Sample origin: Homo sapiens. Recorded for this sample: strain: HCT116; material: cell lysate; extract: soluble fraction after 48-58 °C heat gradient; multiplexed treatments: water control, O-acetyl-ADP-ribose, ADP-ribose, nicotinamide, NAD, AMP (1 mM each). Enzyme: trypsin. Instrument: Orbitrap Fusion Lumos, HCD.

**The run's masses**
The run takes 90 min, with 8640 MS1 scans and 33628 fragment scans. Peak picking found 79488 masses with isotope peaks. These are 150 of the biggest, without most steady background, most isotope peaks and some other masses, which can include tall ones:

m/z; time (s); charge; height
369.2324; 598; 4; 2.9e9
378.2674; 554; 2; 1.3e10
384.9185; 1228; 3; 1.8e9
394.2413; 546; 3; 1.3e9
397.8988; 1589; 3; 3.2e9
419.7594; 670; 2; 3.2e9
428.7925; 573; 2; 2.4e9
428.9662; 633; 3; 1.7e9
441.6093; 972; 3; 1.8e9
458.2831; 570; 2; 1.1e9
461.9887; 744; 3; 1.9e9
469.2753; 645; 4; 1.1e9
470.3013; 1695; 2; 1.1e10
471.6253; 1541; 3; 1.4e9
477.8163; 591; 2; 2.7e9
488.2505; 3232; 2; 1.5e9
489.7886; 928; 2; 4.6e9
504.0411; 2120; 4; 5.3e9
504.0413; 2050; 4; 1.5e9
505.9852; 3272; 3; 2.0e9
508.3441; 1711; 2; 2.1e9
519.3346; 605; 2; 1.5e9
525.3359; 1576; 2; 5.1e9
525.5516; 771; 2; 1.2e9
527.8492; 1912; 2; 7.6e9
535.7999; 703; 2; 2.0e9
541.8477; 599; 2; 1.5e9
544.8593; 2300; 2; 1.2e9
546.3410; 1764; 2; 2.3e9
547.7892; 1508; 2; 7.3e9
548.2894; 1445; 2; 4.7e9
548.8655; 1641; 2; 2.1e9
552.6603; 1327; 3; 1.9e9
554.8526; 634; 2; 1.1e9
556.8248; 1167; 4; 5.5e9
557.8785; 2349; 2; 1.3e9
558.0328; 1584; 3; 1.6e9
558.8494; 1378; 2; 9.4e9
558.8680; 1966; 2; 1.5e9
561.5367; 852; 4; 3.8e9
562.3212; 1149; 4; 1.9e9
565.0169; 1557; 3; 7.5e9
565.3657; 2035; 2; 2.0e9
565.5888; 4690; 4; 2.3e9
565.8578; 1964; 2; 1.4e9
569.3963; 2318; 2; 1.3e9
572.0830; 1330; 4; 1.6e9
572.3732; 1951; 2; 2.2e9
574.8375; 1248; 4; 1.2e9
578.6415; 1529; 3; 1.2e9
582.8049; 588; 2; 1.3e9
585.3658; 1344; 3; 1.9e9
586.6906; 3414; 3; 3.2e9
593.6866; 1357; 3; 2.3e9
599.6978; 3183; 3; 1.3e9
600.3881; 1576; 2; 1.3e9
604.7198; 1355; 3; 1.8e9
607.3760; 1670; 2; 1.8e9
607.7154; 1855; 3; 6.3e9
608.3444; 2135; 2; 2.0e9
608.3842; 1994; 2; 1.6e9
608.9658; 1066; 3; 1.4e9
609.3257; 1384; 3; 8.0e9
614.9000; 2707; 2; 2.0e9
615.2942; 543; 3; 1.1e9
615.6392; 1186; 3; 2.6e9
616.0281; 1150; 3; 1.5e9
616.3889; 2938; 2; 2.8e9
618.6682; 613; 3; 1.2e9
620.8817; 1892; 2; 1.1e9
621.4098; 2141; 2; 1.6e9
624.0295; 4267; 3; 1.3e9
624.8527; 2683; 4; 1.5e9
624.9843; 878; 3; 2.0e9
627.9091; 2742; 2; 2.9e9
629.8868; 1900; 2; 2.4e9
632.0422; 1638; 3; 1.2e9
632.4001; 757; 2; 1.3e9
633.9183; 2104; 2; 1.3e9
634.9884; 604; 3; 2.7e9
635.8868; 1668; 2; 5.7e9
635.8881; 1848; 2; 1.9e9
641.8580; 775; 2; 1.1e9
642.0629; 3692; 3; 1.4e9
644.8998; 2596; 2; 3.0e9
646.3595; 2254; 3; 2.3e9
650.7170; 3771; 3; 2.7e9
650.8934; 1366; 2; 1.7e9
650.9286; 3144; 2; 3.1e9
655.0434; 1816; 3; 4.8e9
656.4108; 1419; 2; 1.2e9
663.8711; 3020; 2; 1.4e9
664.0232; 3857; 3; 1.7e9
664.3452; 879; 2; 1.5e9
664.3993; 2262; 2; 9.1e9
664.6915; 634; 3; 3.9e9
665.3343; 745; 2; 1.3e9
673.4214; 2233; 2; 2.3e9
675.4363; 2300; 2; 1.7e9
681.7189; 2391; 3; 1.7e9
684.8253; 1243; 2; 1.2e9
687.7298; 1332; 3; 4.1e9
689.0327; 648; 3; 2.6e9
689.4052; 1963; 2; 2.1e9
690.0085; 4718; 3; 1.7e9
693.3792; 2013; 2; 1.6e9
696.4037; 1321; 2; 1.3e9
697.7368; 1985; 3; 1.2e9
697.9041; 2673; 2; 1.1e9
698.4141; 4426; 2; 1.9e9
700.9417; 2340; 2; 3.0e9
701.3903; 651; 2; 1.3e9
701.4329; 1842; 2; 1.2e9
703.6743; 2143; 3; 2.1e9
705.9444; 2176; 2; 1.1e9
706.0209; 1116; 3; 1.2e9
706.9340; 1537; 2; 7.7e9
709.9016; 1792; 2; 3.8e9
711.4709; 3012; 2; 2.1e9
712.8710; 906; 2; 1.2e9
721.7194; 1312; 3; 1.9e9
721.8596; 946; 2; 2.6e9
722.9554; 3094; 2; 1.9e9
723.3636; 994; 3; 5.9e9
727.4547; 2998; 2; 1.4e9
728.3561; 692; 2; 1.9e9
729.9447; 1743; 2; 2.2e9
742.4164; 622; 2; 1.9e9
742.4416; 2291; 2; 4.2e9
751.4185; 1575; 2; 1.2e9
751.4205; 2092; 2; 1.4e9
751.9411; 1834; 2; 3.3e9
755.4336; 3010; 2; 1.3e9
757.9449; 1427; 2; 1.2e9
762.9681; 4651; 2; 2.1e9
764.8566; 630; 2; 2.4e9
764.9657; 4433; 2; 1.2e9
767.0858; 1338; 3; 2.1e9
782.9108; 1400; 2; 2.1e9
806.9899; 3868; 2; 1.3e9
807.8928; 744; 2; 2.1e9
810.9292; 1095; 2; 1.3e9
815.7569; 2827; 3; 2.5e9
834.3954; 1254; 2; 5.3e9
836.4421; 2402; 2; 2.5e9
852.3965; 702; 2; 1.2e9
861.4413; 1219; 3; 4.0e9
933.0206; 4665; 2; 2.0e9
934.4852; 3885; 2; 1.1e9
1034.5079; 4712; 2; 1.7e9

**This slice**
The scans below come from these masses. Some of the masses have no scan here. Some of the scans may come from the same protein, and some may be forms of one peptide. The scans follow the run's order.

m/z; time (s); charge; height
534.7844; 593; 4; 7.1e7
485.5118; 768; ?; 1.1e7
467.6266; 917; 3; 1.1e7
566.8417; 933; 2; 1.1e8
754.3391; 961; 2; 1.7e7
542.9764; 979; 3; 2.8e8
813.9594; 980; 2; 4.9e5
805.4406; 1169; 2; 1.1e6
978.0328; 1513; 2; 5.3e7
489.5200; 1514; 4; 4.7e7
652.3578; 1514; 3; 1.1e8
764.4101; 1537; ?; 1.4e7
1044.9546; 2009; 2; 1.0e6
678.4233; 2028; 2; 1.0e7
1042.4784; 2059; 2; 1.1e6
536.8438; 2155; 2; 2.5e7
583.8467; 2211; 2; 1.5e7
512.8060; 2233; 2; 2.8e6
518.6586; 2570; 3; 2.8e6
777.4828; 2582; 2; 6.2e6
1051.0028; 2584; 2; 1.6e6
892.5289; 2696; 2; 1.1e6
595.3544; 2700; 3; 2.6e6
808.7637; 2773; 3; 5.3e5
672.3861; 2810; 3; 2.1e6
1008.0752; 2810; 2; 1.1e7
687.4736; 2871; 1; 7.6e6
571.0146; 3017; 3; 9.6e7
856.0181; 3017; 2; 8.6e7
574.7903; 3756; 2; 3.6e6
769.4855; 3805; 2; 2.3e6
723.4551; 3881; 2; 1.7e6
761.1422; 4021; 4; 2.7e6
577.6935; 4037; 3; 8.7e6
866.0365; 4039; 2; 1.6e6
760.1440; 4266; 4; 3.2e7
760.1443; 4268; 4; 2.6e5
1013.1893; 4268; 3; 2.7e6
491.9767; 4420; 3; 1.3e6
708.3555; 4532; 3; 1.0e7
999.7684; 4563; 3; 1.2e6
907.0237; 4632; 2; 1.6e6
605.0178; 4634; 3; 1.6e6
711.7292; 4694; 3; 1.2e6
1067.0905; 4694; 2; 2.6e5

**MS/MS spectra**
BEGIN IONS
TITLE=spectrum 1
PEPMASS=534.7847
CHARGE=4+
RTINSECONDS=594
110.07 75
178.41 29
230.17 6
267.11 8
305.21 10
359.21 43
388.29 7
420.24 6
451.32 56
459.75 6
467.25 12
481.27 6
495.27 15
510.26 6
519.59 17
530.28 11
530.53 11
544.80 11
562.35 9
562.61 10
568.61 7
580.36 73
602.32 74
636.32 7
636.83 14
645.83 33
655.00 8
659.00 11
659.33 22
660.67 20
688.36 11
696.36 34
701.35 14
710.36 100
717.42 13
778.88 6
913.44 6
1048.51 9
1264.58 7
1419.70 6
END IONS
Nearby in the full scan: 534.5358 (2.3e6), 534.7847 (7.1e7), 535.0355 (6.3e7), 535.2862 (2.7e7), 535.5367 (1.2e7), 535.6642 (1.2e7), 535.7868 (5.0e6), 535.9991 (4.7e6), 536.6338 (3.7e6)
Proposed peptide: (+304.21)-DREVNAVDSEHEK(+304.21)
Probability: 99%
Protein: Insulin-degrading enzyme (IDE, P14735)
Marked peaks: 710.36 -> b10^2+, 110.07 -> imm. H, 602.32 -> b8^2+, 580.36 -> y2, 451.32 -> y1, 359.21 -> y3^2+, 645.83 -> b9^2+, 519.59 -> b11^3+, 495.27 -> b6^2+, 701.35 -> b10-H2O^2+, 636.83 -> b9-H2O^2+, 717.42 -> y3, 467.25 -> y5^2+, 544.80 -> b7^2+, 688.36 -> b3-NH3, 530.28 -> precursor-H2O^4+, 530.53 -> precursor-NH3^4+, 562.61 -> b12^3+, 305.21 -> whole tag, 562.35 -> y2-H2O, 267.11 -> int(EH), 778.88 -> b11^2+, 459.75 -> b5^2+, 1419.70 -> b10, 420.24 -> b1

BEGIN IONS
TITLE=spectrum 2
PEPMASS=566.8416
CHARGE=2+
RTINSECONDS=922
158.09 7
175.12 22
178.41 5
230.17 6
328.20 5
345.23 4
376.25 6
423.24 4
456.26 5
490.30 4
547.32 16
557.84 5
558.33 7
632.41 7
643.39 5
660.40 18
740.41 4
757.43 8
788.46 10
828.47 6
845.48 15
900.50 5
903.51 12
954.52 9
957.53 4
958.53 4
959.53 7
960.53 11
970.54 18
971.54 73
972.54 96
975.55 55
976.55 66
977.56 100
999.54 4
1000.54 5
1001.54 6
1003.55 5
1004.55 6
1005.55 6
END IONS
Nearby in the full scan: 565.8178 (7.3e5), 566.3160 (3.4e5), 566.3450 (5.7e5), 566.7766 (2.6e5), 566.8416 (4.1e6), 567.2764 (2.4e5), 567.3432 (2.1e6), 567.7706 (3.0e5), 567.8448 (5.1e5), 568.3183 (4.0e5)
Proposed peptide: (+304.21)-ANGIQGLR
Probability: 99%
Protein: Insulin-degrading enzyme (IDE, P14735)
Marked peaks: 175.12 -> y1, 660.40 -> b4, 547.32 -> b3, 845.48 -> b6, 788.46 -> b5, 757.43 -> y7, 632.41 -> a4, 558.33 -> precursor-NH3^2+, 158.09 -> y1-NH3, 376.25 -> b1, 328.20 -> y3-NH3, 557.84 -> precursor-H2O^2+, 643.39 -> y6, 456.26 -> y4-NH3, 345.23 -> y3, 740.41 -> y7-NH3, 490.30 -> b2

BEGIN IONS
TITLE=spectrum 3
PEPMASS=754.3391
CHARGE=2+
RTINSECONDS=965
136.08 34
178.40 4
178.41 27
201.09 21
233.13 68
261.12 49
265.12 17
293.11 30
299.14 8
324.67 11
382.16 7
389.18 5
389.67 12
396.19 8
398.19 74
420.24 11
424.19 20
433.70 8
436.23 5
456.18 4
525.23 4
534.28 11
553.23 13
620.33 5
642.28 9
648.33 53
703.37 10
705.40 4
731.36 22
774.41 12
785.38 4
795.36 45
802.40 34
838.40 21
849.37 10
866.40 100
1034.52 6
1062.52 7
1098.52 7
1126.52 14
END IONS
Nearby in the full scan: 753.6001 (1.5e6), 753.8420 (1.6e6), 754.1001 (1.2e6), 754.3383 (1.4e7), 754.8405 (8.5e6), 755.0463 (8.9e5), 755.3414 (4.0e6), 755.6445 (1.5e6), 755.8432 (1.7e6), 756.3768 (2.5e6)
Proposed peptide: (+304.21)-DNNM(+15.99)APYYEA
Probability: 99%
Protein: 26S proteasome non-ATPase regulatory subunit 6 (PSMD6, Q15008)
Marked peaks: 866.40 -> b5, 648.33 -> b3, 795.36 -> b4, 802.40 -> b5-CH4SO, 136.08 -> imm. Y, 731.36 -> b4-CH4SO, 838.40 -> a5, 201.09 -> y2-H2O, 424.19 -> int(PYY), 1126.52 -> b7, 553.23 -> int(PYYE), 534.28 -> b2, 420.24 -> b1, 849.37 -> b5-NH3, 642.28 -> y5, 382.16 -> y3, 1098.52 -> a7, 1062.52 -> b7-CH4SO, 620.33 -> a3, 456.18 -> int(YYE)

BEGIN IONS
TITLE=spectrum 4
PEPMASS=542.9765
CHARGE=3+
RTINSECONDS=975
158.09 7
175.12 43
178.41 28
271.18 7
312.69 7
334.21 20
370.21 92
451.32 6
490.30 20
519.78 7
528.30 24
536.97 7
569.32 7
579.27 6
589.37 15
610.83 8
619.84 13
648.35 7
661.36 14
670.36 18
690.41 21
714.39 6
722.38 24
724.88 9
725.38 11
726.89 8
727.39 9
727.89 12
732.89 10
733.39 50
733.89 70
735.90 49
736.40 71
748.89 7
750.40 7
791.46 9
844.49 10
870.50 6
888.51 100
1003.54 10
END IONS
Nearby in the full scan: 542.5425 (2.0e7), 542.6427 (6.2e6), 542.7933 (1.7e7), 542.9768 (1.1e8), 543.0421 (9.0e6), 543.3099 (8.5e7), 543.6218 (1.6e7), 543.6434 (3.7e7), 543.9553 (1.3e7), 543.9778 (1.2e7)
Proposed peptide: (+304.21)-YRDPTTVTTLR
Probability: 99%
Protein: Serine/threonine-protein phosphatase 2A 55 kDa regulatory subunit B alpha isoform (PPP2R2A, P63151)
Marked peaks: 888.51 -> y8, 370.21 -> b3^2+, 175.12 -> y1, 722.38 -> b3-NH3, 690.41 -> y6, 490.30 -> y4, 670.36 -> b9^2+, 589.37 -> y5, 661.36 -> b9-H2O^2+, 619.84 -> b8^2+, 1003.54 -> y9, 791.46 -> y7, 610.83 -> b8-H2O^2+, 312.69 -> b2^2+, 271.18 -> y2-NH3, 519.78 -> b6^2+, 536.97 -> precursor-H2O^3+, 569.32 -> b7^2+, 158.09 -> y1-NH3, 870.50 -> y8-H2O

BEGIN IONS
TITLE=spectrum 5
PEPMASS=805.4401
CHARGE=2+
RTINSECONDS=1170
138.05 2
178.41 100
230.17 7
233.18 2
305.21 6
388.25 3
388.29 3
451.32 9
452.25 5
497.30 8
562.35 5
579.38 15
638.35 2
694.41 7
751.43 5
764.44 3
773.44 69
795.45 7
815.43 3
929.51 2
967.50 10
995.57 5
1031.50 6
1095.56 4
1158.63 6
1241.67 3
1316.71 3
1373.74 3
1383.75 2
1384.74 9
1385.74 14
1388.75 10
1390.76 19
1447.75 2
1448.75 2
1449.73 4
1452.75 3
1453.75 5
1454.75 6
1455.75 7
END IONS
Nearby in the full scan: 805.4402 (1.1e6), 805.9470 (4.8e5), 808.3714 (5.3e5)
Proposed peptide: (+304.21)-M(+15.99)YSLTDQK(+304.21)
Probability: 99%
Protein: Stalled ribosome sensor GCN1 (GCN1, Q92616)
Marked peaks: 773.44 -> precursor-CH4SO^2+, 579.38 -> y2, 967.50 -> b6-CH4SO, 451.32 -> y1, 694.41 -> y3, 795.45 -> y4, 1158.63 -> y7, 305.21 -> whole tag, 1031.50 -> b6, 562.35 -> y2-NH3, 995.57 -> y6, 452.25 -> b1, 751.43 -> b4-CH4SO, 1095.56 -> b7-CH4SO, 815.43 -> b4, 638.35 -> b3-CH4SO

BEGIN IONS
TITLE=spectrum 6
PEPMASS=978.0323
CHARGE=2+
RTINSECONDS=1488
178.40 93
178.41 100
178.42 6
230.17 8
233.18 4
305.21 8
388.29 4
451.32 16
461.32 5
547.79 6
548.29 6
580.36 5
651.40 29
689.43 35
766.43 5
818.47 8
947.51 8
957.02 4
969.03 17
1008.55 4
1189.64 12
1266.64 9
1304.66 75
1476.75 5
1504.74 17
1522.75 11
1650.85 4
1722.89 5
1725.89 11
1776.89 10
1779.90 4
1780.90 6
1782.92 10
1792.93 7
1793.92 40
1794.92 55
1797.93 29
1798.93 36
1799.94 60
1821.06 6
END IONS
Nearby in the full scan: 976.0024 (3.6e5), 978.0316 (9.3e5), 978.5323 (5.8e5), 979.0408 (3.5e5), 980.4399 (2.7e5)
Proposed peptide: (+304.21)-RLDEELEDAEK(+304.21)
Probability: 99%
Protein: 26S proteasome non-ATPase regulatory subunit 6 (PSMD6, Q15008)
Marked peaks: 1304.66 -> b8, 689.43 -> b3, 651.40 -> y3, 1504.74 -> b10, 969.03 -> precursor-H2O^2+, 451.32 -> y1, 1189.64 -> b7, 1266.64 -> y8, 947.51 -> b5, 305.21 -> whole tag, 818.47 -> b4, 1476.75 -> y10-H2O, 766.43 -> y4, 461.32 -> b1, 580.36 -> y2, 1008.55 -> y6

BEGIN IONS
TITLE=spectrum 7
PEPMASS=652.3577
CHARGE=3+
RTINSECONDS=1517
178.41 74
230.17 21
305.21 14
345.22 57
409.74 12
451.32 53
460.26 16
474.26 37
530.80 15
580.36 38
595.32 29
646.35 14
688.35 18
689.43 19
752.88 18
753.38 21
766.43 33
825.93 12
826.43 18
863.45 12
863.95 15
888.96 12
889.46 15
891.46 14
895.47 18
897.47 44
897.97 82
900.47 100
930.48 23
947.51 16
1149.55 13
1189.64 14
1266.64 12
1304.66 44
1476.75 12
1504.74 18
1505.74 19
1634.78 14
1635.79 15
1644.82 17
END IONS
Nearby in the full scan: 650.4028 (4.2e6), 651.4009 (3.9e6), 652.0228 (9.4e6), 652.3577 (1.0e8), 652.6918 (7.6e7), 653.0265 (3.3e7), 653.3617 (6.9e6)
Same neutral mass as scan 6, at another charge and at about the same time. Recurring here: that scan's b5, b7, b8, b10, y1, y2, y4 and y8.
Proposed peptide: (+304.21)-RLDEELEDAEK(+304.21)
Probability: 99%
Protein: 26S proteasome non-ATPase regulatory subunit 6 (PSMD6, Q15008)
Marked peaks: 345.22 -> b3^2+, 451.32 -> y1, 1304.66 -> b8, 580.36 -> y2, 474.26 -> b5^2+, 766.43 -> y4, 595.32 -> b7^2+, 930.48 -> b5-NH3, 753.38 -> b10^2+ 13C, 1505.74 -> b10 13C, 689.43 -> b3, 1504.74 -> b10, 688.35 -> b9^2+, 752.88 -> b10^2+, 895.47 -> y5, 947.51 -> b5, 530.80 -> b6^2+, 305.21 -> whole tag, 1189.64 -> b7, 646.35 -> precursor-H2O^3+, 409.74 -> b4^2+, 1476.75 -> y10-H2O, 1266.64 -> y8

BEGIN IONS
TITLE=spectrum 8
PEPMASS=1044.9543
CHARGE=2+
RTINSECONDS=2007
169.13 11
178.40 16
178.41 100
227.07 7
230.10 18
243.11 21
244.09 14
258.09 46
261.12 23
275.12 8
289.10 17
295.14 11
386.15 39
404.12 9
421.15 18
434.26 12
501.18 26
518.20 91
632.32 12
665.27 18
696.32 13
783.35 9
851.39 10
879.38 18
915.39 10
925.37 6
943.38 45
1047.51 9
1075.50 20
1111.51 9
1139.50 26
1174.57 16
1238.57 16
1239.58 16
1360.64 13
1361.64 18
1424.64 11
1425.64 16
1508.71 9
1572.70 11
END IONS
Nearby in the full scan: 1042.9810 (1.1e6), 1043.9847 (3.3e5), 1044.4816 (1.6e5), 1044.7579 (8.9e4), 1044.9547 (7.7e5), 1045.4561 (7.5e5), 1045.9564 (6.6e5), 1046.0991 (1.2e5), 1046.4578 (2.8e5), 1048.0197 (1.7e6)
Proposed peptide: (+304.21)-EM(+15.99)DSC(+57.02)PVVGEFPC(+57.02)QN
Probability: 99%
Protein: Insulin-degrading enzyme (IDE, P14735)
Marked peaks: 518.20 -> y4, 258.09 -> int(C(+57.02)P), 943.38 -> b5, 386.15 -> int(PC(+57.02)Q), 1139.50 -> b7, 501.18 -> y4-NH3, 261.12 -> y2, 243.11 -> y2-H2O, 1075.50 -> b7-CH4SO, 230.10 -> int(C(+57.02)P-CO), 421.15 -> y3, 665.27 -> y5, 879.38 -> b5-CH4SO, 1361.64 -> b10-CH4SO 13C, 289.10 -> int(C(+57.02)Q), 1239.58 -> b8 13C, 1174.57 -> b8-CH4SO, 1425.64 -> b10 13C, 1238.57 -> b8, 244.09 -> y2-NH3, 1360.64 -> b10-CH4SO, 696.32 -> b3, 632.32 -> b3-CH4SO, 434.26 -> b1, 1424.64 -> b10, 915.39 -> a5, 404.12 -> y3-NH3, 783.35 -> b4, 1111.51 -> a7, 925.37 -> b5-H2O

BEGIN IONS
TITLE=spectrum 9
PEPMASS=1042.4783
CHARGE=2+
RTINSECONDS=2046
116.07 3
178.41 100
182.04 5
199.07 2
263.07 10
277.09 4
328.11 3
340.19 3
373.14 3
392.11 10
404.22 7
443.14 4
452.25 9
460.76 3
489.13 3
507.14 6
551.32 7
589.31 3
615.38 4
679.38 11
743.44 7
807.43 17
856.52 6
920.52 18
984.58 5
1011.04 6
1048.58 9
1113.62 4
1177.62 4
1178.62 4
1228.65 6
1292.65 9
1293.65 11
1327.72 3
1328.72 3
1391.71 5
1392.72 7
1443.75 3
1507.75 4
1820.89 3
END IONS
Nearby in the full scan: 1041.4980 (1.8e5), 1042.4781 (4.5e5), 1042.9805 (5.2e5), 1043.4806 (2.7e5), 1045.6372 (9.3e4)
Proposed peptide: (+304.21)-M(+15.99)VQQLQEDVDM(+15.99)EDAP
Probability: 99%
Protein: Probable ribosome biogenesis protein RLP24 (RSL24D1, Q9UHA3)
Marked peaks: 920.52 -> b5, 807.43 -> b4, 679.38 -> b3, 1293.65 -> b8 13C, 392.11 -> int(DM(+15.99)E), 452.25 -> b1, 1048.58 -> b6, 1292.65 -> b8, 1392.72 -> b9 13C, 743.44 -> b4-CH4SO, 551.32 -> b2, 507.14 -> int(DM(+15.99)ED), 856.52 -> b5-CH4SO, 1228.65 -> b8-CH4SO, 984.58 -> b6-CH4SO, 1391.71 -> b9, 1178.62 -> b7 13C, 615.38 -> b3-CH4SO, 1177.62 -> b7, 1113.62 -> b7-CH4SO, 1328.72 -> b9-CH4SO 13C, 1327.72 -> b9-CH4SO, 373.14 -> int(QED), 116.07 -> y1

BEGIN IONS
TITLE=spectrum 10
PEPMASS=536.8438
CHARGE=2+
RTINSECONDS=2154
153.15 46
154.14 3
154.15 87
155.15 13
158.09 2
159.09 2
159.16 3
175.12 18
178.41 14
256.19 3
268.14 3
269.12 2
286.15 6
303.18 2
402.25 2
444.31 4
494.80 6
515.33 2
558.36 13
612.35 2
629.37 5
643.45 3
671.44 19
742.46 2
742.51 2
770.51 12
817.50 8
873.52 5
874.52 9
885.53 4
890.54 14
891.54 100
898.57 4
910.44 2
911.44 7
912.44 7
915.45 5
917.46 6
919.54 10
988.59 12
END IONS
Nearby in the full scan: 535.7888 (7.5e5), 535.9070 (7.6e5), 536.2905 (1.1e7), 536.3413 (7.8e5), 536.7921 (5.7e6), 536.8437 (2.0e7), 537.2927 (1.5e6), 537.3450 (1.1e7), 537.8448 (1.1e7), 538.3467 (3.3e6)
Proposed peptide: (+304.21)-VGPLVAGR
Probability: 95%
Protein: Platelet glycoprotein Ib alpha chain (GP1BA, P07359)
Marked peaks: 671.44 -> b4, 175.12 -> y1, 558.36 -> b3, 770.51 -> b5, 286.15 -> y3-NH3, 898.57 -> b7, 643.45 -> a4, 742.51 -> a5, 158.09 -> y1-NH3, 303.18 -> y3, 515.33 -> y5, 402.25 -> y4

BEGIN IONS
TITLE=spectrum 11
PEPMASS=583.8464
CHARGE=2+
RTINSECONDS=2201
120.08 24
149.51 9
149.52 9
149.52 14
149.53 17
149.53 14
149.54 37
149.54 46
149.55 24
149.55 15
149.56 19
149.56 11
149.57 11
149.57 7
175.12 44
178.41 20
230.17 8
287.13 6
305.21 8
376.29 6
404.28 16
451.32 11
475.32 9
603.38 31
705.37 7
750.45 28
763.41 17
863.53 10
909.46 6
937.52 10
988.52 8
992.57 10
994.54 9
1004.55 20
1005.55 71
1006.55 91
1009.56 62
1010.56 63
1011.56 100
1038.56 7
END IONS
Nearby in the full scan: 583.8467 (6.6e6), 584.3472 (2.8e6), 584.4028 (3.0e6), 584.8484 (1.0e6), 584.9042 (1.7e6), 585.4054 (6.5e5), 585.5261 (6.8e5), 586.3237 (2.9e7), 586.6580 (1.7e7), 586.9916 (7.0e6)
Proposed peptide: (+304.21)-VAQFLER
Probability: 99%
Protein: Calmin (CLMN, Q96JQ2)
Marked peaks: 175.12 -> y1, 603.38 -> b3, 750.45 -> b4, 120.08 -> imm. F, 763.41 -> y6, 404.28 -> b1, 863.53 -> b5, 992.57 -> b6, 475.32 -> b2, 305.21 -> whole tag, 376.29 -> a1, 287.13 -> y2-NH3

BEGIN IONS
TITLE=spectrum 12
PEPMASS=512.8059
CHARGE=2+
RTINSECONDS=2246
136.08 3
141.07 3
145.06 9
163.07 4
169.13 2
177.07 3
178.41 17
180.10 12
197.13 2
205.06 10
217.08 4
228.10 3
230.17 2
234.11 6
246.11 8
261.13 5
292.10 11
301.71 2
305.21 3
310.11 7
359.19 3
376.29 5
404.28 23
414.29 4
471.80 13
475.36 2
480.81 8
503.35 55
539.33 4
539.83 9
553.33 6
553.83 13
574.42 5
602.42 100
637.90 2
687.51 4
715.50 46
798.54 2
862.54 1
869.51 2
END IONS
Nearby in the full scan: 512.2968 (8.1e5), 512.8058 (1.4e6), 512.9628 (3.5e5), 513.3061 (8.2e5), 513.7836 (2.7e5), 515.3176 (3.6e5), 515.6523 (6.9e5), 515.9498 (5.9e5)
Proposed peptide: (+304.21)-VVVLM(+15.99)GS
Probability: 98%
Protein: Stalled ribosome sensor GCN1 (GCN1, Q92616) (or a close relative)
Marked peaks: 602.42 -> b3, 503.35 -> b2, 715.50 -> b4, 404.28 -> b1, 292.10 -> y3-H2O, 205.06 -> int(M(+15.99)G), 145.06 -> y2-H2O, 480.81 -> precursor-CH4SO^2+, 246.11 -> y3-CH4SO, 310.11 -> y3, 376.29 -> a1, 574.42 -> a3, 261.13 -> int(LM(+15.99)), 687.51 -> a4, 163.07 -> y2, 177.07 -> int(M(+15.99)G-CO), 359.19 -> y4-CH4SO, 305.21 -> whole tag, 475.36 -> a2, 798.54 -> b5-CH4SO, 862.54 -> b5

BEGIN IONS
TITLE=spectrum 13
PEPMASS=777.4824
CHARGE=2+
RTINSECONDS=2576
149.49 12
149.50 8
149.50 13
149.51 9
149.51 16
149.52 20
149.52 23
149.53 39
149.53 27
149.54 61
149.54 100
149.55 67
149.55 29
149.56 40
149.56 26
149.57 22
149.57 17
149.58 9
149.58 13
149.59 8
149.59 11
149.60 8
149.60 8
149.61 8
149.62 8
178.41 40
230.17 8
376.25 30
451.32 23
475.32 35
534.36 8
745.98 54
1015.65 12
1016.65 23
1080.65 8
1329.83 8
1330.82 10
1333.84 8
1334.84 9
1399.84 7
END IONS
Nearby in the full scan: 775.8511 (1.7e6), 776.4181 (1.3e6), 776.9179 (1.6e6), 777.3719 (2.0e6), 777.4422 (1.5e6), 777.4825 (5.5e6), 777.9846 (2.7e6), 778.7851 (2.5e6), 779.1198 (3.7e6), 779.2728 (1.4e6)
Proposed peptide: (+304.21)-AVPTVLAM(+15.99)K(+304.21)
Probability: 25%
Competing matches: anything else, probability 75%
Protein: Thioredoxin, mitochondrial (TXN2, Q99757), if the peptide is right
Marked peaks: 475.32 -> b2, 376.25 -> b1, 451.32 -> y1, 1015.65 -> y7-CH4SO, 534.36 -> y2-CH4SO

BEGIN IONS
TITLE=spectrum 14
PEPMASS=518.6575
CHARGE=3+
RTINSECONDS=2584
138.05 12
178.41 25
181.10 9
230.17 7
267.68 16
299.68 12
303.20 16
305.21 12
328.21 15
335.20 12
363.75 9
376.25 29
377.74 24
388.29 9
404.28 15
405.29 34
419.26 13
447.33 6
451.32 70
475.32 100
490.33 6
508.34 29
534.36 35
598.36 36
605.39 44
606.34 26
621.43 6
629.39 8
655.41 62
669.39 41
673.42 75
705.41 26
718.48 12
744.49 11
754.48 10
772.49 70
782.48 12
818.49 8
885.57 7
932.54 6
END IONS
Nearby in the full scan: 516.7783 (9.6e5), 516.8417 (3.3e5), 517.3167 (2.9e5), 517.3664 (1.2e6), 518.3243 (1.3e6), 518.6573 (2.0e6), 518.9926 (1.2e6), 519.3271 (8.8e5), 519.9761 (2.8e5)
Proposed peptide: (+304.21)-AVPTVLAM(+15.99)K(+304.21)
Probability: 99%
Protein: Thioredoxin, mitochondrial (TXN2, Q99757)
Marked peaks: 475.32 -> b2, 673.42 -> b4, 772.49 -> b5, 451.32 -> y1, 655.41 -> b4-H2O, 605.39 -> y3-CH4SO, 669.39 -> y3, 598.36 -> y2, 534.36 -> y2-CH4SO, 376.25 -> b1, 267.68 -> y2-CH4SO^2+, 303.20 -> y3-CH4SO^2+, 718.48 -> y4-CH4SO, 299.68 -> y2^2+, 305.21 -> whole tag, 782.48 -> y4, 335.20 -> y3^2+, 744.49 -> a5, 754.48 -> b5-H2O, 885.57 -> b6, 447.33 -> a2

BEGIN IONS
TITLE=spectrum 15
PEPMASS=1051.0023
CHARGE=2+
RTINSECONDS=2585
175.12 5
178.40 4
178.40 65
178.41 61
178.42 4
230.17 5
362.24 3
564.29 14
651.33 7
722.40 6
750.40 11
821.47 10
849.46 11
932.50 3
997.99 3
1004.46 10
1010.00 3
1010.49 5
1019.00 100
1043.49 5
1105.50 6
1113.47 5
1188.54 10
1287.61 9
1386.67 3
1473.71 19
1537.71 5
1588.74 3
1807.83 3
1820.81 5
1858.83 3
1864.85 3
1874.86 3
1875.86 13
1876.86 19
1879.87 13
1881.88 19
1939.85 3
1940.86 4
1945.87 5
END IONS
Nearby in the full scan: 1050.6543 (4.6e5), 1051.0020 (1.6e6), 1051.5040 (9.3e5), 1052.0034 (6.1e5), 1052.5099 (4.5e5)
Proposed peptide: (+304.21)-GSDSVVM(+15.99)TGSYNNFFR
Probability: 99%
Protein: Serine/threonine-protein phosphatase 2A 55 kDa regulatory subunit B alpha isoform (PPP2R2A, P63151)
Marked peaks: 1019.00 -> precursor-CH4SO^2+, 1473.71 -> y13-CH4SO, 564.29 -> b3, 750.40 -> b5, 849.46 -> b6, 1188.54 -> y10-CH4SO, 821.47 -> a6, 1004.46 -> y8, 1287.61 -> y11-CH4SO, 651.33 -> b4, 722.40 -> a5, 1105.50 -> y9, 1537.71 -> y13, 175.12 -> y1, 362.24 -> b1, 1386.67 -> y12-CH4SO, 932.50 -> b7-CH4SO, 1588.74 -> y14-CH4SO

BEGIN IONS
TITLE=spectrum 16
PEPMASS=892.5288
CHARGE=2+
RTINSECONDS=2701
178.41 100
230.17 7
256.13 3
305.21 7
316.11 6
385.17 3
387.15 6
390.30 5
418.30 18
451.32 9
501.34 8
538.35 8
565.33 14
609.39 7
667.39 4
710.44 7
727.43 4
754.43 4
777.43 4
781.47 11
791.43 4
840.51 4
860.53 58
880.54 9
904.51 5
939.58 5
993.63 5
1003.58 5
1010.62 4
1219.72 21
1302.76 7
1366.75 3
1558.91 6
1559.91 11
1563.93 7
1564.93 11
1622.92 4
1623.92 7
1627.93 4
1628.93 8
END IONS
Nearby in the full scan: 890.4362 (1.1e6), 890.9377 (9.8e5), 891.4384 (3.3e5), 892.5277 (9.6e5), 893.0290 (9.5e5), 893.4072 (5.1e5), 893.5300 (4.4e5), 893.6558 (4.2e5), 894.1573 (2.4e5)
Proposed peptide: (+304.21)-LM(+15.99)PEIVATASK(+304.21)
Probability: 99%
Protein: Stalled ribosome sensor GCN1 (GCN1, Q92616)
Marked peaks: 860.53 -> precursor-CH4SO^2+, 1219.72 -> y9, 418.30 -> b1, 565.33 -> b2, 781.47 -> y5, 880.54 -> y6, 451.32 -> y1, 501.34 -> b2-CH4SO, 538.35 -> y2, 609.39 -> y3, 1302.76 -> y10-CH4SO, 305.21 -> whole tag, 710.44 -> y4, 390.30 -> a1, 1003.58 -> b6, 993.63 -> y7, 904.51 -> b5, 939.58 -> b6-CH4SO, 840.51 -> b5-CH4SO, 791.43 -> b4, 727.43 -> b4-CH4SO, 1010.62 -> b7-CH4SO, 1366.75 -> y10

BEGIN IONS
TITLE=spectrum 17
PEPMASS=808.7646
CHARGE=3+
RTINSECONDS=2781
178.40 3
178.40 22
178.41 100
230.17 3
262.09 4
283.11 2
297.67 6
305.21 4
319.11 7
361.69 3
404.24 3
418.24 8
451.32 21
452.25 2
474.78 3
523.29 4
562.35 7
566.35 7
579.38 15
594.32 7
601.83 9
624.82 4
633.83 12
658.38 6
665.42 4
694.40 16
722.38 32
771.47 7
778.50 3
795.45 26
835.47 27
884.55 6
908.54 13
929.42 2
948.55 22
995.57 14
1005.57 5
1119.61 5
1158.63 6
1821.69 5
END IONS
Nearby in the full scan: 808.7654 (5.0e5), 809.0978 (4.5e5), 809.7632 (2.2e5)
Compared with scan 5, this peptide measures about 814.41 Da heavier. The peaks in common include scan 5's b1, y1, y2, y3, y4, y6 and y7.
Proposed peptide: (+304.21)-M(+15.99)AAQIIGNM(+15.99)YSLTDQK(+304.21)
Probability: 99%
Protein: Stalled ribosome sensor GCN1 (GCN1, Q92616)
Marked peaks: 722.38 -> b4, 835.47 -> b5, 795.45 -> y4, 948.55 -> b6, 451.32 -> y1, 694.40 -> y3, 579.38 -> y2, 995.57 -> y6, 908.54 -> y5, 319.11 -> int(GNM(+15.99)), 771.47 -> b5-CH4SO, 594.32 -> b3, 562.35 -> y2-NH3, 1158.63 -> y7, 884.55 -> b6-CH4SO, 658.38 -> b4-CH4SO, 1119.61 -> b8, 1005.57 -> b7, 523.29 -> b2, 262.09 -> int(NM(+15.99)), 305.21 -> whole tag, 452.25 -> b1

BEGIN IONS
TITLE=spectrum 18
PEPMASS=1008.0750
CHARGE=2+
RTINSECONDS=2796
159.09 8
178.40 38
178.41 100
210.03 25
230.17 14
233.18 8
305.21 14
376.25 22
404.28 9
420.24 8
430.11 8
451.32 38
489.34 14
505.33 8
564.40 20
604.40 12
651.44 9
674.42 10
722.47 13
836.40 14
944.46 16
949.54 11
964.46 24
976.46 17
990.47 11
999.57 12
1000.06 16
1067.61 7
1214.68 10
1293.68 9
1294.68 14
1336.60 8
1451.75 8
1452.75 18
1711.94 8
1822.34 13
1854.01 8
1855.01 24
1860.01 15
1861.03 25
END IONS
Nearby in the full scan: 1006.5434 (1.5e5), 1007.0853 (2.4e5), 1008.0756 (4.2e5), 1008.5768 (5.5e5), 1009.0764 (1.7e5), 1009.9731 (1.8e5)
Proposed peptide: (+304.21)-ALGQQFTQDASLK(+304.21)
Probability: 99%
Protein: Neutral cholesterol ester hydrolase 1 (NCEH1, Q6PIU2)
Marked peaks: 451.32 -> y1, 376.25 -> b1, 564.40 -> y2, 1000.06 -> precursor-NH3^2+ 13C, 305.21 -> whole tag, 1294.68 -> b9 13C, 489.34 -> b2, 722.47 -> y4, 999.57 -> precursor-NH3^2+, 949.54 -> b6, 674.42 -> b4, 1293.68 -> b9, 651.44 -> y3, 1451.75 -> b11

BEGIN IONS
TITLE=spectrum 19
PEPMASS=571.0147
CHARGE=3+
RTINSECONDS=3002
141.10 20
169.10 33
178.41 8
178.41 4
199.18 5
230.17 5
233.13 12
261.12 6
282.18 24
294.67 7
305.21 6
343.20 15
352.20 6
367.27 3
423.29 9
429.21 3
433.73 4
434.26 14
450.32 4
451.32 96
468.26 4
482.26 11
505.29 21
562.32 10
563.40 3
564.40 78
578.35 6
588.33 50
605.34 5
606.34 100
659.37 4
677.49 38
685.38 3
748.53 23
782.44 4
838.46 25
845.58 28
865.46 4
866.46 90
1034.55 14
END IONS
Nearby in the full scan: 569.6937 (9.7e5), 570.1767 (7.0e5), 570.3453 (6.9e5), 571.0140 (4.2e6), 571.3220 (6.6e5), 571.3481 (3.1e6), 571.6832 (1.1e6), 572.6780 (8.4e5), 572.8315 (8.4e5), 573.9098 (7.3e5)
Proposed peptide: (+304.21)-EATPYPALIK(+304.21)
Probability: 99%
Protein: Insulin-degrading enzyme (IDE, P14735)
Marked peaks: 606.34 -> b3, 451.32 -> y1, 866.46 -> b5, 564.40 -> y2, 588.33 -> b3-H2O, 677.49 -> y3, 169.10 -> int(PA), 845.58 -> y5, 838.46 -> a5, 282.18 -> int(PAL), 748.53 -> y4, 505.29 -> b2, 141.10 -> int(PA-CO), 434.26 -> b1, 1034.55 -> b7, 233.13 -> int(PY-CO), 423.29 -> y5^2+, 578.35 -> a3, 305.21 -> whole tag, 261.12 -> int(PY), 429.21 -> int(PYPA), 685.38 -> b4-H2O

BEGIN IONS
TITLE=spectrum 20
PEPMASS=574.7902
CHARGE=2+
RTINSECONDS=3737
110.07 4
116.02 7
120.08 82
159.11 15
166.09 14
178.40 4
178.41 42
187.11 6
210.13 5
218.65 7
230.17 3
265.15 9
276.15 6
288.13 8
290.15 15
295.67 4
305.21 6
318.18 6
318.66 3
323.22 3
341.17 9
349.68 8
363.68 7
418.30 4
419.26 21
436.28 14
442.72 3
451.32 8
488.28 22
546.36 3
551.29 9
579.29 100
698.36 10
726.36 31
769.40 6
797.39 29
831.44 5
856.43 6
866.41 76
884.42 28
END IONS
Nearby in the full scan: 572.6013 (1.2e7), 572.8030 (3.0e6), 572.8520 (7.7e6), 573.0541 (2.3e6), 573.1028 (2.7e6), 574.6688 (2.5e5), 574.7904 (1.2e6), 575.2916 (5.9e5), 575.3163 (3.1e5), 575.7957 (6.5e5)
Proposed peptide: (+304.21)-NC(+57.02)FASVF
Probability: 99%
Protein: Actin-related protein 2/3 complex subunit 2 (ARPC2, O15144)
Marked peaks: 579.29 -> b2, 120.08 -> imm. F, 866.41 -> b5-H2O, 726.36 -> b3, 797.39 -> b4, 884.42 -> b5, 419.26 -> b1, 159.11 -> int(SV-CO), 166.09 -> y1, 698.36 -> a3, 265.15 -> y2, 551.29 -> a2, 856.43 -> a5, 305.21 -> whole tag, 769.40 -> a4, 187.11 -> int(SV)

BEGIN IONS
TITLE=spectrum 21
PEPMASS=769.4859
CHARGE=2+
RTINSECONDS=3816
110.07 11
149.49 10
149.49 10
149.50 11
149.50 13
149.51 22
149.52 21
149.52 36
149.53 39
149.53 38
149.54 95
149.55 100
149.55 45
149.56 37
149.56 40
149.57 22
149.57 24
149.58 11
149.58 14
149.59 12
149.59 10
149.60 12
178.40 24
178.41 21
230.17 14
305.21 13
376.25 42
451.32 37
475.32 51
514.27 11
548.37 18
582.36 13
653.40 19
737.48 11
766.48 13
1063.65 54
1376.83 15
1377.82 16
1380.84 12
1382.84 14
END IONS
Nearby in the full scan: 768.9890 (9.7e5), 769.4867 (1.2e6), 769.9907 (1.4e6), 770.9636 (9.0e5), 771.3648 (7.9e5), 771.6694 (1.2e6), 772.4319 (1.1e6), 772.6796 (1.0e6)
Against scan 14, the neutral mass is about 15.99 Da lighter. Shared peaks include scan 14's b1, b2 and y1. Moved by the same mass: scan 14's y2 to 582.36, y3 to 653.40, y4 to 766.48.
Proposed peptide: (+304.21)-AVPTVLAMK(+304.21)
Probability: 99%
Protein: Thioredoxin, mitochondrial (TXN2, Q99757)
Marked peaks: 1063.65 -> y7, 475.32 -> b2, 376.25 -> b1, 451.32 -> y1, 653.40 -> y3, 582.36 -> y2, 766.48 -> y4, 305.21 -> whole tag

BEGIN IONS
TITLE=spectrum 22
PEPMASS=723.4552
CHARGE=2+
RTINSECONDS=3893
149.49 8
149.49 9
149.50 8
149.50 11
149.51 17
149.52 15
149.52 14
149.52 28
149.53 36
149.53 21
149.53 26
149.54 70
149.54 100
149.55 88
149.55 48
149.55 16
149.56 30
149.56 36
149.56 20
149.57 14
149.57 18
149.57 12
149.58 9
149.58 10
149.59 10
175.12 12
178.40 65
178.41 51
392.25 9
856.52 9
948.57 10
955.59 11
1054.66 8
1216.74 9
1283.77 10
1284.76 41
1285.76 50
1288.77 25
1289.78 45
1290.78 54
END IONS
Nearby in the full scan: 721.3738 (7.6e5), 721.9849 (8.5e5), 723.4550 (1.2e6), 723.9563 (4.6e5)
Proposed peptide: (+304.21)-SVVSITGPLIR
Probability: 85%
Competing matches: anything else, probability 15%
Protein: Stalled ribosome sensor GCN1 (GCN1, Q92616)
Marked peaks: 175.12 -> y1, 955.59 -> y9, 948.57 -> b7, 856.52 -> y8, 392.25 -> b1, 1054.66 -> y10

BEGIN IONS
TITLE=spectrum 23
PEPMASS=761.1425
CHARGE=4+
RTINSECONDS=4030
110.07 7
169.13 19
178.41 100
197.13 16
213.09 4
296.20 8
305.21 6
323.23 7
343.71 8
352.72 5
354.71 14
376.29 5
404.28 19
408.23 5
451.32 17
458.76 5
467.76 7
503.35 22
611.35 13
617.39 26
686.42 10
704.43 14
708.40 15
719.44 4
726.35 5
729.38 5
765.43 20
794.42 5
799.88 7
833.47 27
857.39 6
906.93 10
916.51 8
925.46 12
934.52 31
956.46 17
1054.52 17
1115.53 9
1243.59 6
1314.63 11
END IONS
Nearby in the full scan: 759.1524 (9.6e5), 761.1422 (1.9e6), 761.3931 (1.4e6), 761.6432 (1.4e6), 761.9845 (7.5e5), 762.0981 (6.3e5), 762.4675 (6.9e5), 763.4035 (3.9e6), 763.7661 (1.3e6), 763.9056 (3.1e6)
Proposed peptide: (+304.21)-VVNSETPVVVDFHAQW(+3.99)C(+57.02)GPC(+57.02)K(+304.21)
Probability: 90%
Protein: Thioredoxin, mitochondrial (TXN2, Q99757)
Marked peaks: 934.52 -> b6, 833.47 -> b5, 617.39 -> b3, 503.35 -> b2, 765.43 -> y4, 169.13 -> int(PV-CO), 404.28 -> b1, 1054.52 -> y15^2+, 956.46 -> y13^2+, 451.32 -> y1, 197.13 -> int(PV), 708.40 -> y3, 354.71 -> y3^2+, 704.43 -> b4, 611.35 -> y2, 925.46 -> y5, 1314.63 -> y8, 906.93 -> y12^2+, 686.42 -> b4-H2O, 1115.53 -> y6, 916.51 -> b6-H2O, 296.20 -> int(PVV), 799.88 -> y10^2+, 110.07 -> imm. H, 1243.59 -> y7, 305.21 -> whole tag, 857.39 -> y11^2+, 376.29 -> a1, 726.35 -> y9^2+

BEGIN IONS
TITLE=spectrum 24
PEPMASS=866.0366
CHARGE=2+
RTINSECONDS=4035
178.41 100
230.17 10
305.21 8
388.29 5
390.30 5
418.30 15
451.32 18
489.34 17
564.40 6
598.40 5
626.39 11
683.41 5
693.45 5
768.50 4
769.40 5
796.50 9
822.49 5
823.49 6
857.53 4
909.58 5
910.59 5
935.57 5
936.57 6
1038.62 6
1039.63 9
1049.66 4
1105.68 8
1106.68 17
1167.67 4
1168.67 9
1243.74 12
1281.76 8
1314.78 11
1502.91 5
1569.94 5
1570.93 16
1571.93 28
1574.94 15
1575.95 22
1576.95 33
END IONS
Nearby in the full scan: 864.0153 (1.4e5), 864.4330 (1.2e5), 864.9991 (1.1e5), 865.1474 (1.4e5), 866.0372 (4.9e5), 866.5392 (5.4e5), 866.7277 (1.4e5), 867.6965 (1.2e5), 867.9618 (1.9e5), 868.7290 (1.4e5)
Proposed peptide: (+304.21)-LAHGLLEELK(+304.21)
Probability: 99%
Protein: Stalled ribosome sensor GCN1 (GCN1, Q92616)
Marked peaks: 451.32 -> y1, 489.34 -> b2, 418.30 -> b1, 626.39 -> b3, 796.50 -> b5, 1105.68 -> y7, 305.21 -> whole tag, 564.40 -> y2, 1038.62 -> b7, 822.49 -> y4, 910.59 -> b6 13C, 390.30 -> a1, 598.40 -> a3, 693.45 -> y3, 683.41 -> b4, 909.58 -> b6, 935.57 -> y5, 1167.67 -> b8, 768.50 -> a5

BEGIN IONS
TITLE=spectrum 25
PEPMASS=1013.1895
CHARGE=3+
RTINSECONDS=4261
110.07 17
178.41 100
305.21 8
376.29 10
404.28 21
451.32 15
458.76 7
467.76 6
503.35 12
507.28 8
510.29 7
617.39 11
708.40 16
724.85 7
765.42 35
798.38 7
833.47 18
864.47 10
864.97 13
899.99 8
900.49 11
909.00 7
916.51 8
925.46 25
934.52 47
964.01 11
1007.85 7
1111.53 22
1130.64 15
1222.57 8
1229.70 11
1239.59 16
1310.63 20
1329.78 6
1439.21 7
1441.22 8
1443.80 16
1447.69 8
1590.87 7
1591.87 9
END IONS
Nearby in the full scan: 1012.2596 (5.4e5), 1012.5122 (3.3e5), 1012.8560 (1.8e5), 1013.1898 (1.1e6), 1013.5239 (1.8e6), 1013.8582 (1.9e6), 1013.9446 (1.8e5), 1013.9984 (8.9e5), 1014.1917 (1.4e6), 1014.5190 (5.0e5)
Compared with scan 23, the neutral mass is about 3.99 Da lighter. Shared peaks include scan 23's b2, b3, b5, b6, y1, y3, y4 and y5. Moved by the same mass: scan 23's y6 to 1111.53, y7 to 1239.59, y8 to 1310.63.
Proposed peptide: (+304.21)-VVNSETPVVVDFHAQWC(+57.02)GPC(+57.02)K(+304.21)
Probability: 99%
Protein: Thioredoxin, mitochondrial (TXN2, Q99757)
Marked peaks: 934.52 -> b6, 765.42 -> y4, 925.46 -> y5, 1111.53 -> y6, 404.28 -> b1, 1310.63 -> y8, 833.47 -> b5, 110.07 -> imm. H, 1239.59 -> y7, 1443.80 -> b11, 708.40 -> y3, 451.32 -> y1, 1130.64 -> b8, 864.97 -> b13^2+ 13C, 503.35 -> b2, 900.49 -> b14^2+ 13C, 1229.70 -> b9, 617.39 -> b3, 964.01 -> b15^2+, 376.29 -> a1, 864.47 -> b13^2+, 1591.87 -> b12 13C, 899.99 -> b14^2+, 305.21 -> whole tag, 1222.57 -> y7-NH3, 916.51 -> b6-H2O, 1447.69 -> y9, 1590.87 -> b12, 510.29 -> int(PVVVD)

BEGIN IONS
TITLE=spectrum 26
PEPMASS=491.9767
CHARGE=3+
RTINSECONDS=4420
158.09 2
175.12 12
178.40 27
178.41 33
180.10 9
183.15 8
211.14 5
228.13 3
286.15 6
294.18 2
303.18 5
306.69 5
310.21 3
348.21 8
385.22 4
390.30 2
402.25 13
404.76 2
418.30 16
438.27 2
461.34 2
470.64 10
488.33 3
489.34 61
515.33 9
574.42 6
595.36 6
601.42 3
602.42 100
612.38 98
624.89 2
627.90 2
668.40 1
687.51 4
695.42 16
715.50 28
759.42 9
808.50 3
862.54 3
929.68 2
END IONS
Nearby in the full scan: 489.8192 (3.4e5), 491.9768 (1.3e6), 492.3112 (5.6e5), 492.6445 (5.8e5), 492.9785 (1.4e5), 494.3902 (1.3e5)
Proposed peptide: (+304.21)-LALIM(+15.99)PIVQR
Probability: 99%
Protein: Stalled ribosome sensor GCN1 (GCN1, Q92616)
Marked peaks: 602.42 -> b3, 612.38 -> y5, 489.34 -> b2, 715.50 -> b4, 695.42 -> y6-CH4SO, 418.30 -> b1, 402.25 -> y3, 175.12 -> y1, 470.64 -> precursor-CH4SO^3+, 515.33 -> y4, 759.42 -> y6, 183.15 -> int(PI-CO), 286.15 -> y2-NH3, 595.36 -> y5-NH3, 574.42 -> a3, 211.14 -> int(PI), 306.69 -> y5^2+, 303.18 -> y2, 687.51 -> a4, 385.22 -> y3-NH3, 228.13 -> int(VQ), 310.21 -> int(PIV), 808.50 -> y7-CH4SO, 862.54 -> b5, 438.27 -> int(PIVQ), 158.09 -> y1-NH3, 461.34 -> a2, 390.30 -> a1

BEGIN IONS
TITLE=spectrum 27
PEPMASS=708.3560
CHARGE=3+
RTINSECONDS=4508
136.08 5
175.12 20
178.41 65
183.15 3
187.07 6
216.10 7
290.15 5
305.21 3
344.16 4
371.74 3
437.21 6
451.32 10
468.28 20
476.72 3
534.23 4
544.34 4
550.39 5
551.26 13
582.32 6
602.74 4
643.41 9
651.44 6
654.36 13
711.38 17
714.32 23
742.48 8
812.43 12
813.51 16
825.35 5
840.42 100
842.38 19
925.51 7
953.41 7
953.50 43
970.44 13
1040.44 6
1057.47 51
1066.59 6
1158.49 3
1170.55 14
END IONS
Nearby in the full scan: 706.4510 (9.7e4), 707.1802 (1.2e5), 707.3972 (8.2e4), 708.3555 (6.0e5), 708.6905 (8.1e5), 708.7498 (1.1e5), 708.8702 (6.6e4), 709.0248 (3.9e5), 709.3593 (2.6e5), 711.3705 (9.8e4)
Proposed peptide: (+304.21)-YWGEIISQQYNFDR
Probability: 99%
Protein: Insulin-degrading enzyme (IDE, P14735)
Marked peaks: 840.42 -> b4, 1057.47 -> y8, 953.50 -> b5, 714.32 -> y5, 468.28 -> b1, 175.12 -> y1, 842.38 -> y6, 711.38 -> b3, 1170.55 -> y9, 654.36 -> b2, 551.26 -> y4, 970.44 -> y7, 812.43 -> a4, 216.10 -> int(SQ), 953.41 -> y7-NH3, 925.51 -> a5, 187.07 -> int(GE), 1066.59 -> b6, 437.21 -> y3, 1040.44 -> y8-NH3, 825.35 -> y6-NH3, 136.08 -> imm. Y, 290.15 -> y2, 534.23 -> y4-NH3, 344.16 -> int(SQQ), 305.21 -> whole tag, 476.72 -> y7-H2O^2+

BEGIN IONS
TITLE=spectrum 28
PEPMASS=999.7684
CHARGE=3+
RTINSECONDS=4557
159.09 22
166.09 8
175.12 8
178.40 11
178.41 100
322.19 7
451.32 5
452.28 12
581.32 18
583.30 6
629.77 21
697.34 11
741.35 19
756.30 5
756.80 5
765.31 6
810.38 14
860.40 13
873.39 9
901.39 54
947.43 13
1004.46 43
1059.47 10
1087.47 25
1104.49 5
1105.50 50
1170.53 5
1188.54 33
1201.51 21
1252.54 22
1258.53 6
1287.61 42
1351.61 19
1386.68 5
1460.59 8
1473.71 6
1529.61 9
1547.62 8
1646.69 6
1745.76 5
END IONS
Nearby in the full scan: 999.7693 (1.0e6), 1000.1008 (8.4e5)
Against scan 15, the neutral mass is about 896.29 Da heavier. Recurring here: that scan's y1, y8 and y9. Shifted by that mass: scan 15's b1 to 1258.53 (b7 here), b3 to 1460.59 (b9 here), b4 to 1547.62 (b10 here), b5 to 1646.69 (b11 here), b6 to 1745.76 (b12 here).
Proposed peptide: (+304.21)-FEC(+57.02)C(+57.02)WNGSDSVVM(+15.99)TGSYNNFFR
Probability: 99%
Protein: Serine/threonine-protein phosphatase 2A 55 kDa regulatory subunit B alpha isoform (PPP2R2A, P63151)
Marked peaks: 901.39 -> b4, 1105.50 -> y9, 1004.46 -> y8, 1287.61 -> y11-CH4SO, 1188.54 -> y10-CH4SO, 1087.47 -> b5, 159.09 -> imm. W, 1252.54 -> y10, 1201.51 -> b6, 1351.61 -> y11, 741.35 -> b3, 581.32 -> b2, 947.43 -> y7, 860.40 -> y6, 452.28 -> b1, 697.34 -> y5, 1059.47 -> a5, 873.39 -> a4, 1529.61 -> b10-H2O, 175.12 -> y1, 1460.59 -> b9, 1547.62 -> b10, 322.19 -> y2, 1473.71 -> y13-CH4SO, 1258.53 -> b7, 583.30 -> y4, 1646.69 -> b11, 1386.68 -> y12-CH4SO, 1745.76 -> b12

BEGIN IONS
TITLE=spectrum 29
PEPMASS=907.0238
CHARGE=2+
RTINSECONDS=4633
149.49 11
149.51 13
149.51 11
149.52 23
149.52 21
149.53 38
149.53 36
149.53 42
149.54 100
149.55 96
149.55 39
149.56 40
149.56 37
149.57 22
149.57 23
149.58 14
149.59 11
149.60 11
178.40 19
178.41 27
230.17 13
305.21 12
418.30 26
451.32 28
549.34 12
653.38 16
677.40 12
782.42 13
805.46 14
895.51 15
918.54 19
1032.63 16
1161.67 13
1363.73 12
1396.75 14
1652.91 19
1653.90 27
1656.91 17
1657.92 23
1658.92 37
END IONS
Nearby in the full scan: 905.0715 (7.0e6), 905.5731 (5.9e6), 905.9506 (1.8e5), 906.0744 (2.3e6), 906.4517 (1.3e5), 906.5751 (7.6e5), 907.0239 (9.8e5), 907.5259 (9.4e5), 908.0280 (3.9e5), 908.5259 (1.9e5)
Proposed peptide: (+304.21)-LMQQLLESDK(+304.21)
Probability: 99%
Protein: Stalled ribosome sensor GCN1 (GCN1, Q92616)
Marked peaks: 451.32 -> y1, 418.30 -> b1, 918.54 -> b5, 653.38 -> y3, 895.51 -> y5, 805.46 -> b4, 782.42 -> y4, 549.34 -> b2, 305.21 -> whole tag, 677.40 -> b3

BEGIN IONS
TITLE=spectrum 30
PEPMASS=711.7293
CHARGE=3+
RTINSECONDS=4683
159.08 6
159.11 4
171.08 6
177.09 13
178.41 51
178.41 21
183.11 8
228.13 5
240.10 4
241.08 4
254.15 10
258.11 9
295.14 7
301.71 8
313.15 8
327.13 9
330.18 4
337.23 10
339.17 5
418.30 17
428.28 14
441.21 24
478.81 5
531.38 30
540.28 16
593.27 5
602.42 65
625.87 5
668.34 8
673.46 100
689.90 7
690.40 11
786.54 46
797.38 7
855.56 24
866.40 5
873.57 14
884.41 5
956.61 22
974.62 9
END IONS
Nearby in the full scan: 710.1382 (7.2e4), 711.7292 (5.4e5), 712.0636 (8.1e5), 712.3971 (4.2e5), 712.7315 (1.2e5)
Proposed peptide: (+304.21)-LIAALSTPSQQVQESVAS
Probability: 90%
Protein: Stalled ribosome sensor GCN1 (GCN1, Q92616)
Marked peaks: 673.46 -> b4, 602.42 -> b3, 786.54 -> b5, 531.38 -> b2, 441.21 -> int(PSQQ), 855.56 -> b6-H2O, 956.61 -> b7-H2O, 418.30 -> b1, 540.28 -> int(PSQQV), 873.57 -> b6, 177.09 -> y2, 974.62 -> b7, 258.11 -> int(QE), 313.15 -> int(PSQ), 668.34 -> int(PSQQVQ), 295.14 -> int(PSQ-H2O), 159.08 -> y2-H2O, 228.13 -> int(QV), 240.10 -> int(QE-H2O)

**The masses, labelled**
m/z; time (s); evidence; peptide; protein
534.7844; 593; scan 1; (+304.21)-DREVNAVDSEHEK(+304.21); IDE
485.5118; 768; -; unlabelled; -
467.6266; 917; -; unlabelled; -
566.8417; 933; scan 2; (+304.21)-ANGIQGLR; IDE
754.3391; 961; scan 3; (+304.21)-DNNM(+15.99)APYYEA; PSMD6
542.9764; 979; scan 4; (+304.21)-YRDPTTVTTLR; PPP2R2A
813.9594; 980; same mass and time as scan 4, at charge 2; (+304.21)-YRDPTTVTTLR; PPP2R2A
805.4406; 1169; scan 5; (+304.21)-M(+15.99)YSLTDQK(+304.21); GCN1
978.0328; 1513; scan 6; (+304.21)-RLDEELEDAEK(+304.21); PSMD6
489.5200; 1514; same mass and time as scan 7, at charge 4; (+304.21)-RLDEELEDAEK(+304.21); PSMD6
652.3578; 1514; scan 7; (+304.21)-RLDEELEDAEK(+304.21); PSMD6
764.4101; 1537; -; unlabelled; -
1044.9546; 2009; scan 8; (+304.21)-EM(+15.99)DSC(+57.02)PVVGEFPC(+57.02)QN; IDE
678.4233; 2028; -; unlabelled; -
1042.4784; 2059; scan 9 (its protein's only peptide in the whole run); (+304.21)-M(+15.99)VQQLQEDVDM(+15.99)EDAP; RSL24D1 (rests on one peptide)
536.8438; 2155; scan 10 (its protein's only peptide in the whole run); (+304.21)-VGPLVAGR; GP1BA (rests on one peptide)
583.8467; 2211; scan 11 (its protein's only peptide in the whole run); (+304.21)-VAQFLER; CLMN (rests on one peptide)
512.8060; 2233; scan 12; (+304.21)-VVVLM(+15.99)GS; GCN1 (or a close relative)
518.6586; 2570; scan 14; (+304.21)-AVPTVLAM(+15.99)K(+304.21); TXN2
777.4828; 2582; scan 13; (+304.21)-AVPTVLAM(+15.99)K(+304.21) (only a guess); TXN2, if the peptide is right
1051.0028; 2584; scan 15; (+304.21)-GSDSVVM(+15.99)TGSYNNFFR; PPP2R2A
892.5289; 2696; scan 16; (+304.21)-LM(+15.99)PEIVATASK(+304.21); GCN1
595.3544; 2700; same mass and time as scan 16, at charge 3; (+304.21)-LM(+15.99)PEIVATASK(+304.21); GCN1
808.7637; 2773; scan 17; (+304.21)-M(+15.99)AAQIIGNM(+15.99)YSLTDQK(+304.21); GCN1
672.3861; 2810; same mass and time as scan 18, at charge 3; (+304.21)-ALGQQFTQDASLK(+304.21); NCEH1
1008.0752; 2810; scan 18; (+304.21)-ALGQQFTQDASLK(+304.21); NCEH1
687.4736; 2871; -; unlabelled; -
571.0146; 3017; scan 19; (+304.21)-EATPYPALIK(+304.21); IDE
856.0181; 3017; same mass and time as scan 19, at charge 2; (+304.21)-EATPYPALIK(+304.21); IDE
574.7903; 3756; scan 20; (+304.21)-NC(+57.02)FASVF; ARPC2
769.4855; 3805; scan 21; (+304.21)-AVPTVLAMK(+304.21); TXN2
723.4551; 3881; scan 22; (+304.21)-SVVSITGPLIR; GCN1
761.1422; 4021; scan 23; (+304.21)-VVNSETPVVVDFHAQW(+3.99)C(+57.02)GPC(+57.02)K(+304.21); TXN2
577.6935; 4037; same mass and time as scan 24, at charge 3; (+304.21)-LAHGLLEELK(+304.21); GCN1
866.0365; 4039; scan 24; (+304.21)-LAHGLLEELK(+304.21); GCN1
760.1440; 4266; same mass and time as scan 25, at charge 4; (+304.21)-VVNSETPVVVDFHAQWC(+57.02)GPC(+57.02)K(+304.21); TXN2
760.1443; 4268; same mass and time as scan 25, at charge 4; (+304.21)-VVNSETPVVVDFHAQWC(+57.02)GPC(+57.02)K(+304.21); TXN2
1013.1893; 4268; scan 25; (+304.21)-VVNSETPVVVDFHAQWC(+57.02)GPC(+57.02)K(+304.21); TXN2
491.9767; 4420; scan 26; (+304.21)-LALIM(+15.99)PIVQR; GCN1
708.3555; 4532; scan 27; (+304.21)-YWGEIISQQYNFDR; IDE
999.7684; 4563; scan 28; (+304.21)-FEC(+57.02)C(+57.02)WNGSDSVVM(+15.99)TGSYNNFFR; PPP2R2A
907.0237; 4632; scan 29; (+304.21)-LMQQLLESDK(+304.21); GCN1
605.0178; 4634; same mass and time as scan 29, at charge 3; (+304.21)-LMQQLLESDK(+304.21); GCN1
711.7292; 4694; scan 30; (+304.21)-LIAALSTPSQQVQESVAS; GCN1
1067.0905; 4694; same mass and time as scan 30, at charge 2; (+304.21)-LIAALSTPSQQVQESVAS; GCN1

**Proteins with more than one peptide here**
- Scans 1, 2, 8, 19 and 27: 5 peptides of Insulin-degrading enzyme (IDE, P14735). These scans cover residues 180-192, 543-552, 840-847, 907-920 and 962-976 of its 1019 residues.
- Scans 3, 6 and 7: 2 peptides of 26S proteasome non-ATPase regulatory subunit 6 (PSMD6, Q15008). These scans cover residues 47-56 and 83-93 of its 389 residues.
- Scans 4, 15 and 28: 3 peptides of Serine/threonine-protein phosphatase 2A 55 kDa regulatory subunit B alpha isoform (PPP2R2A, P63151). These scans cover residues 143-153 and 346-367 of its 447 residues.
- Scans 5, 12, 16, 17, 22, 24, 26, 29 and 30: 9 peptides of Stalled ribosome sensor GCN1 (GCN1, Q92616). These scans cover residues 600-609, 1319-1325, 1344-1361, 1381-1390, 1613-1622, 1634-1649, 1735-1745 and 2302-2312 of its 2671 residues. 1 of the peptides could also come from a close relative.
- Scans 14, 21, 23 and 25: 2 peptides of Thioredoxin, mitochondrial (TXN2, Q99757). These scans cover residues 74-94 and 132-140 of its 166 residues. Scan 13 may belong here too.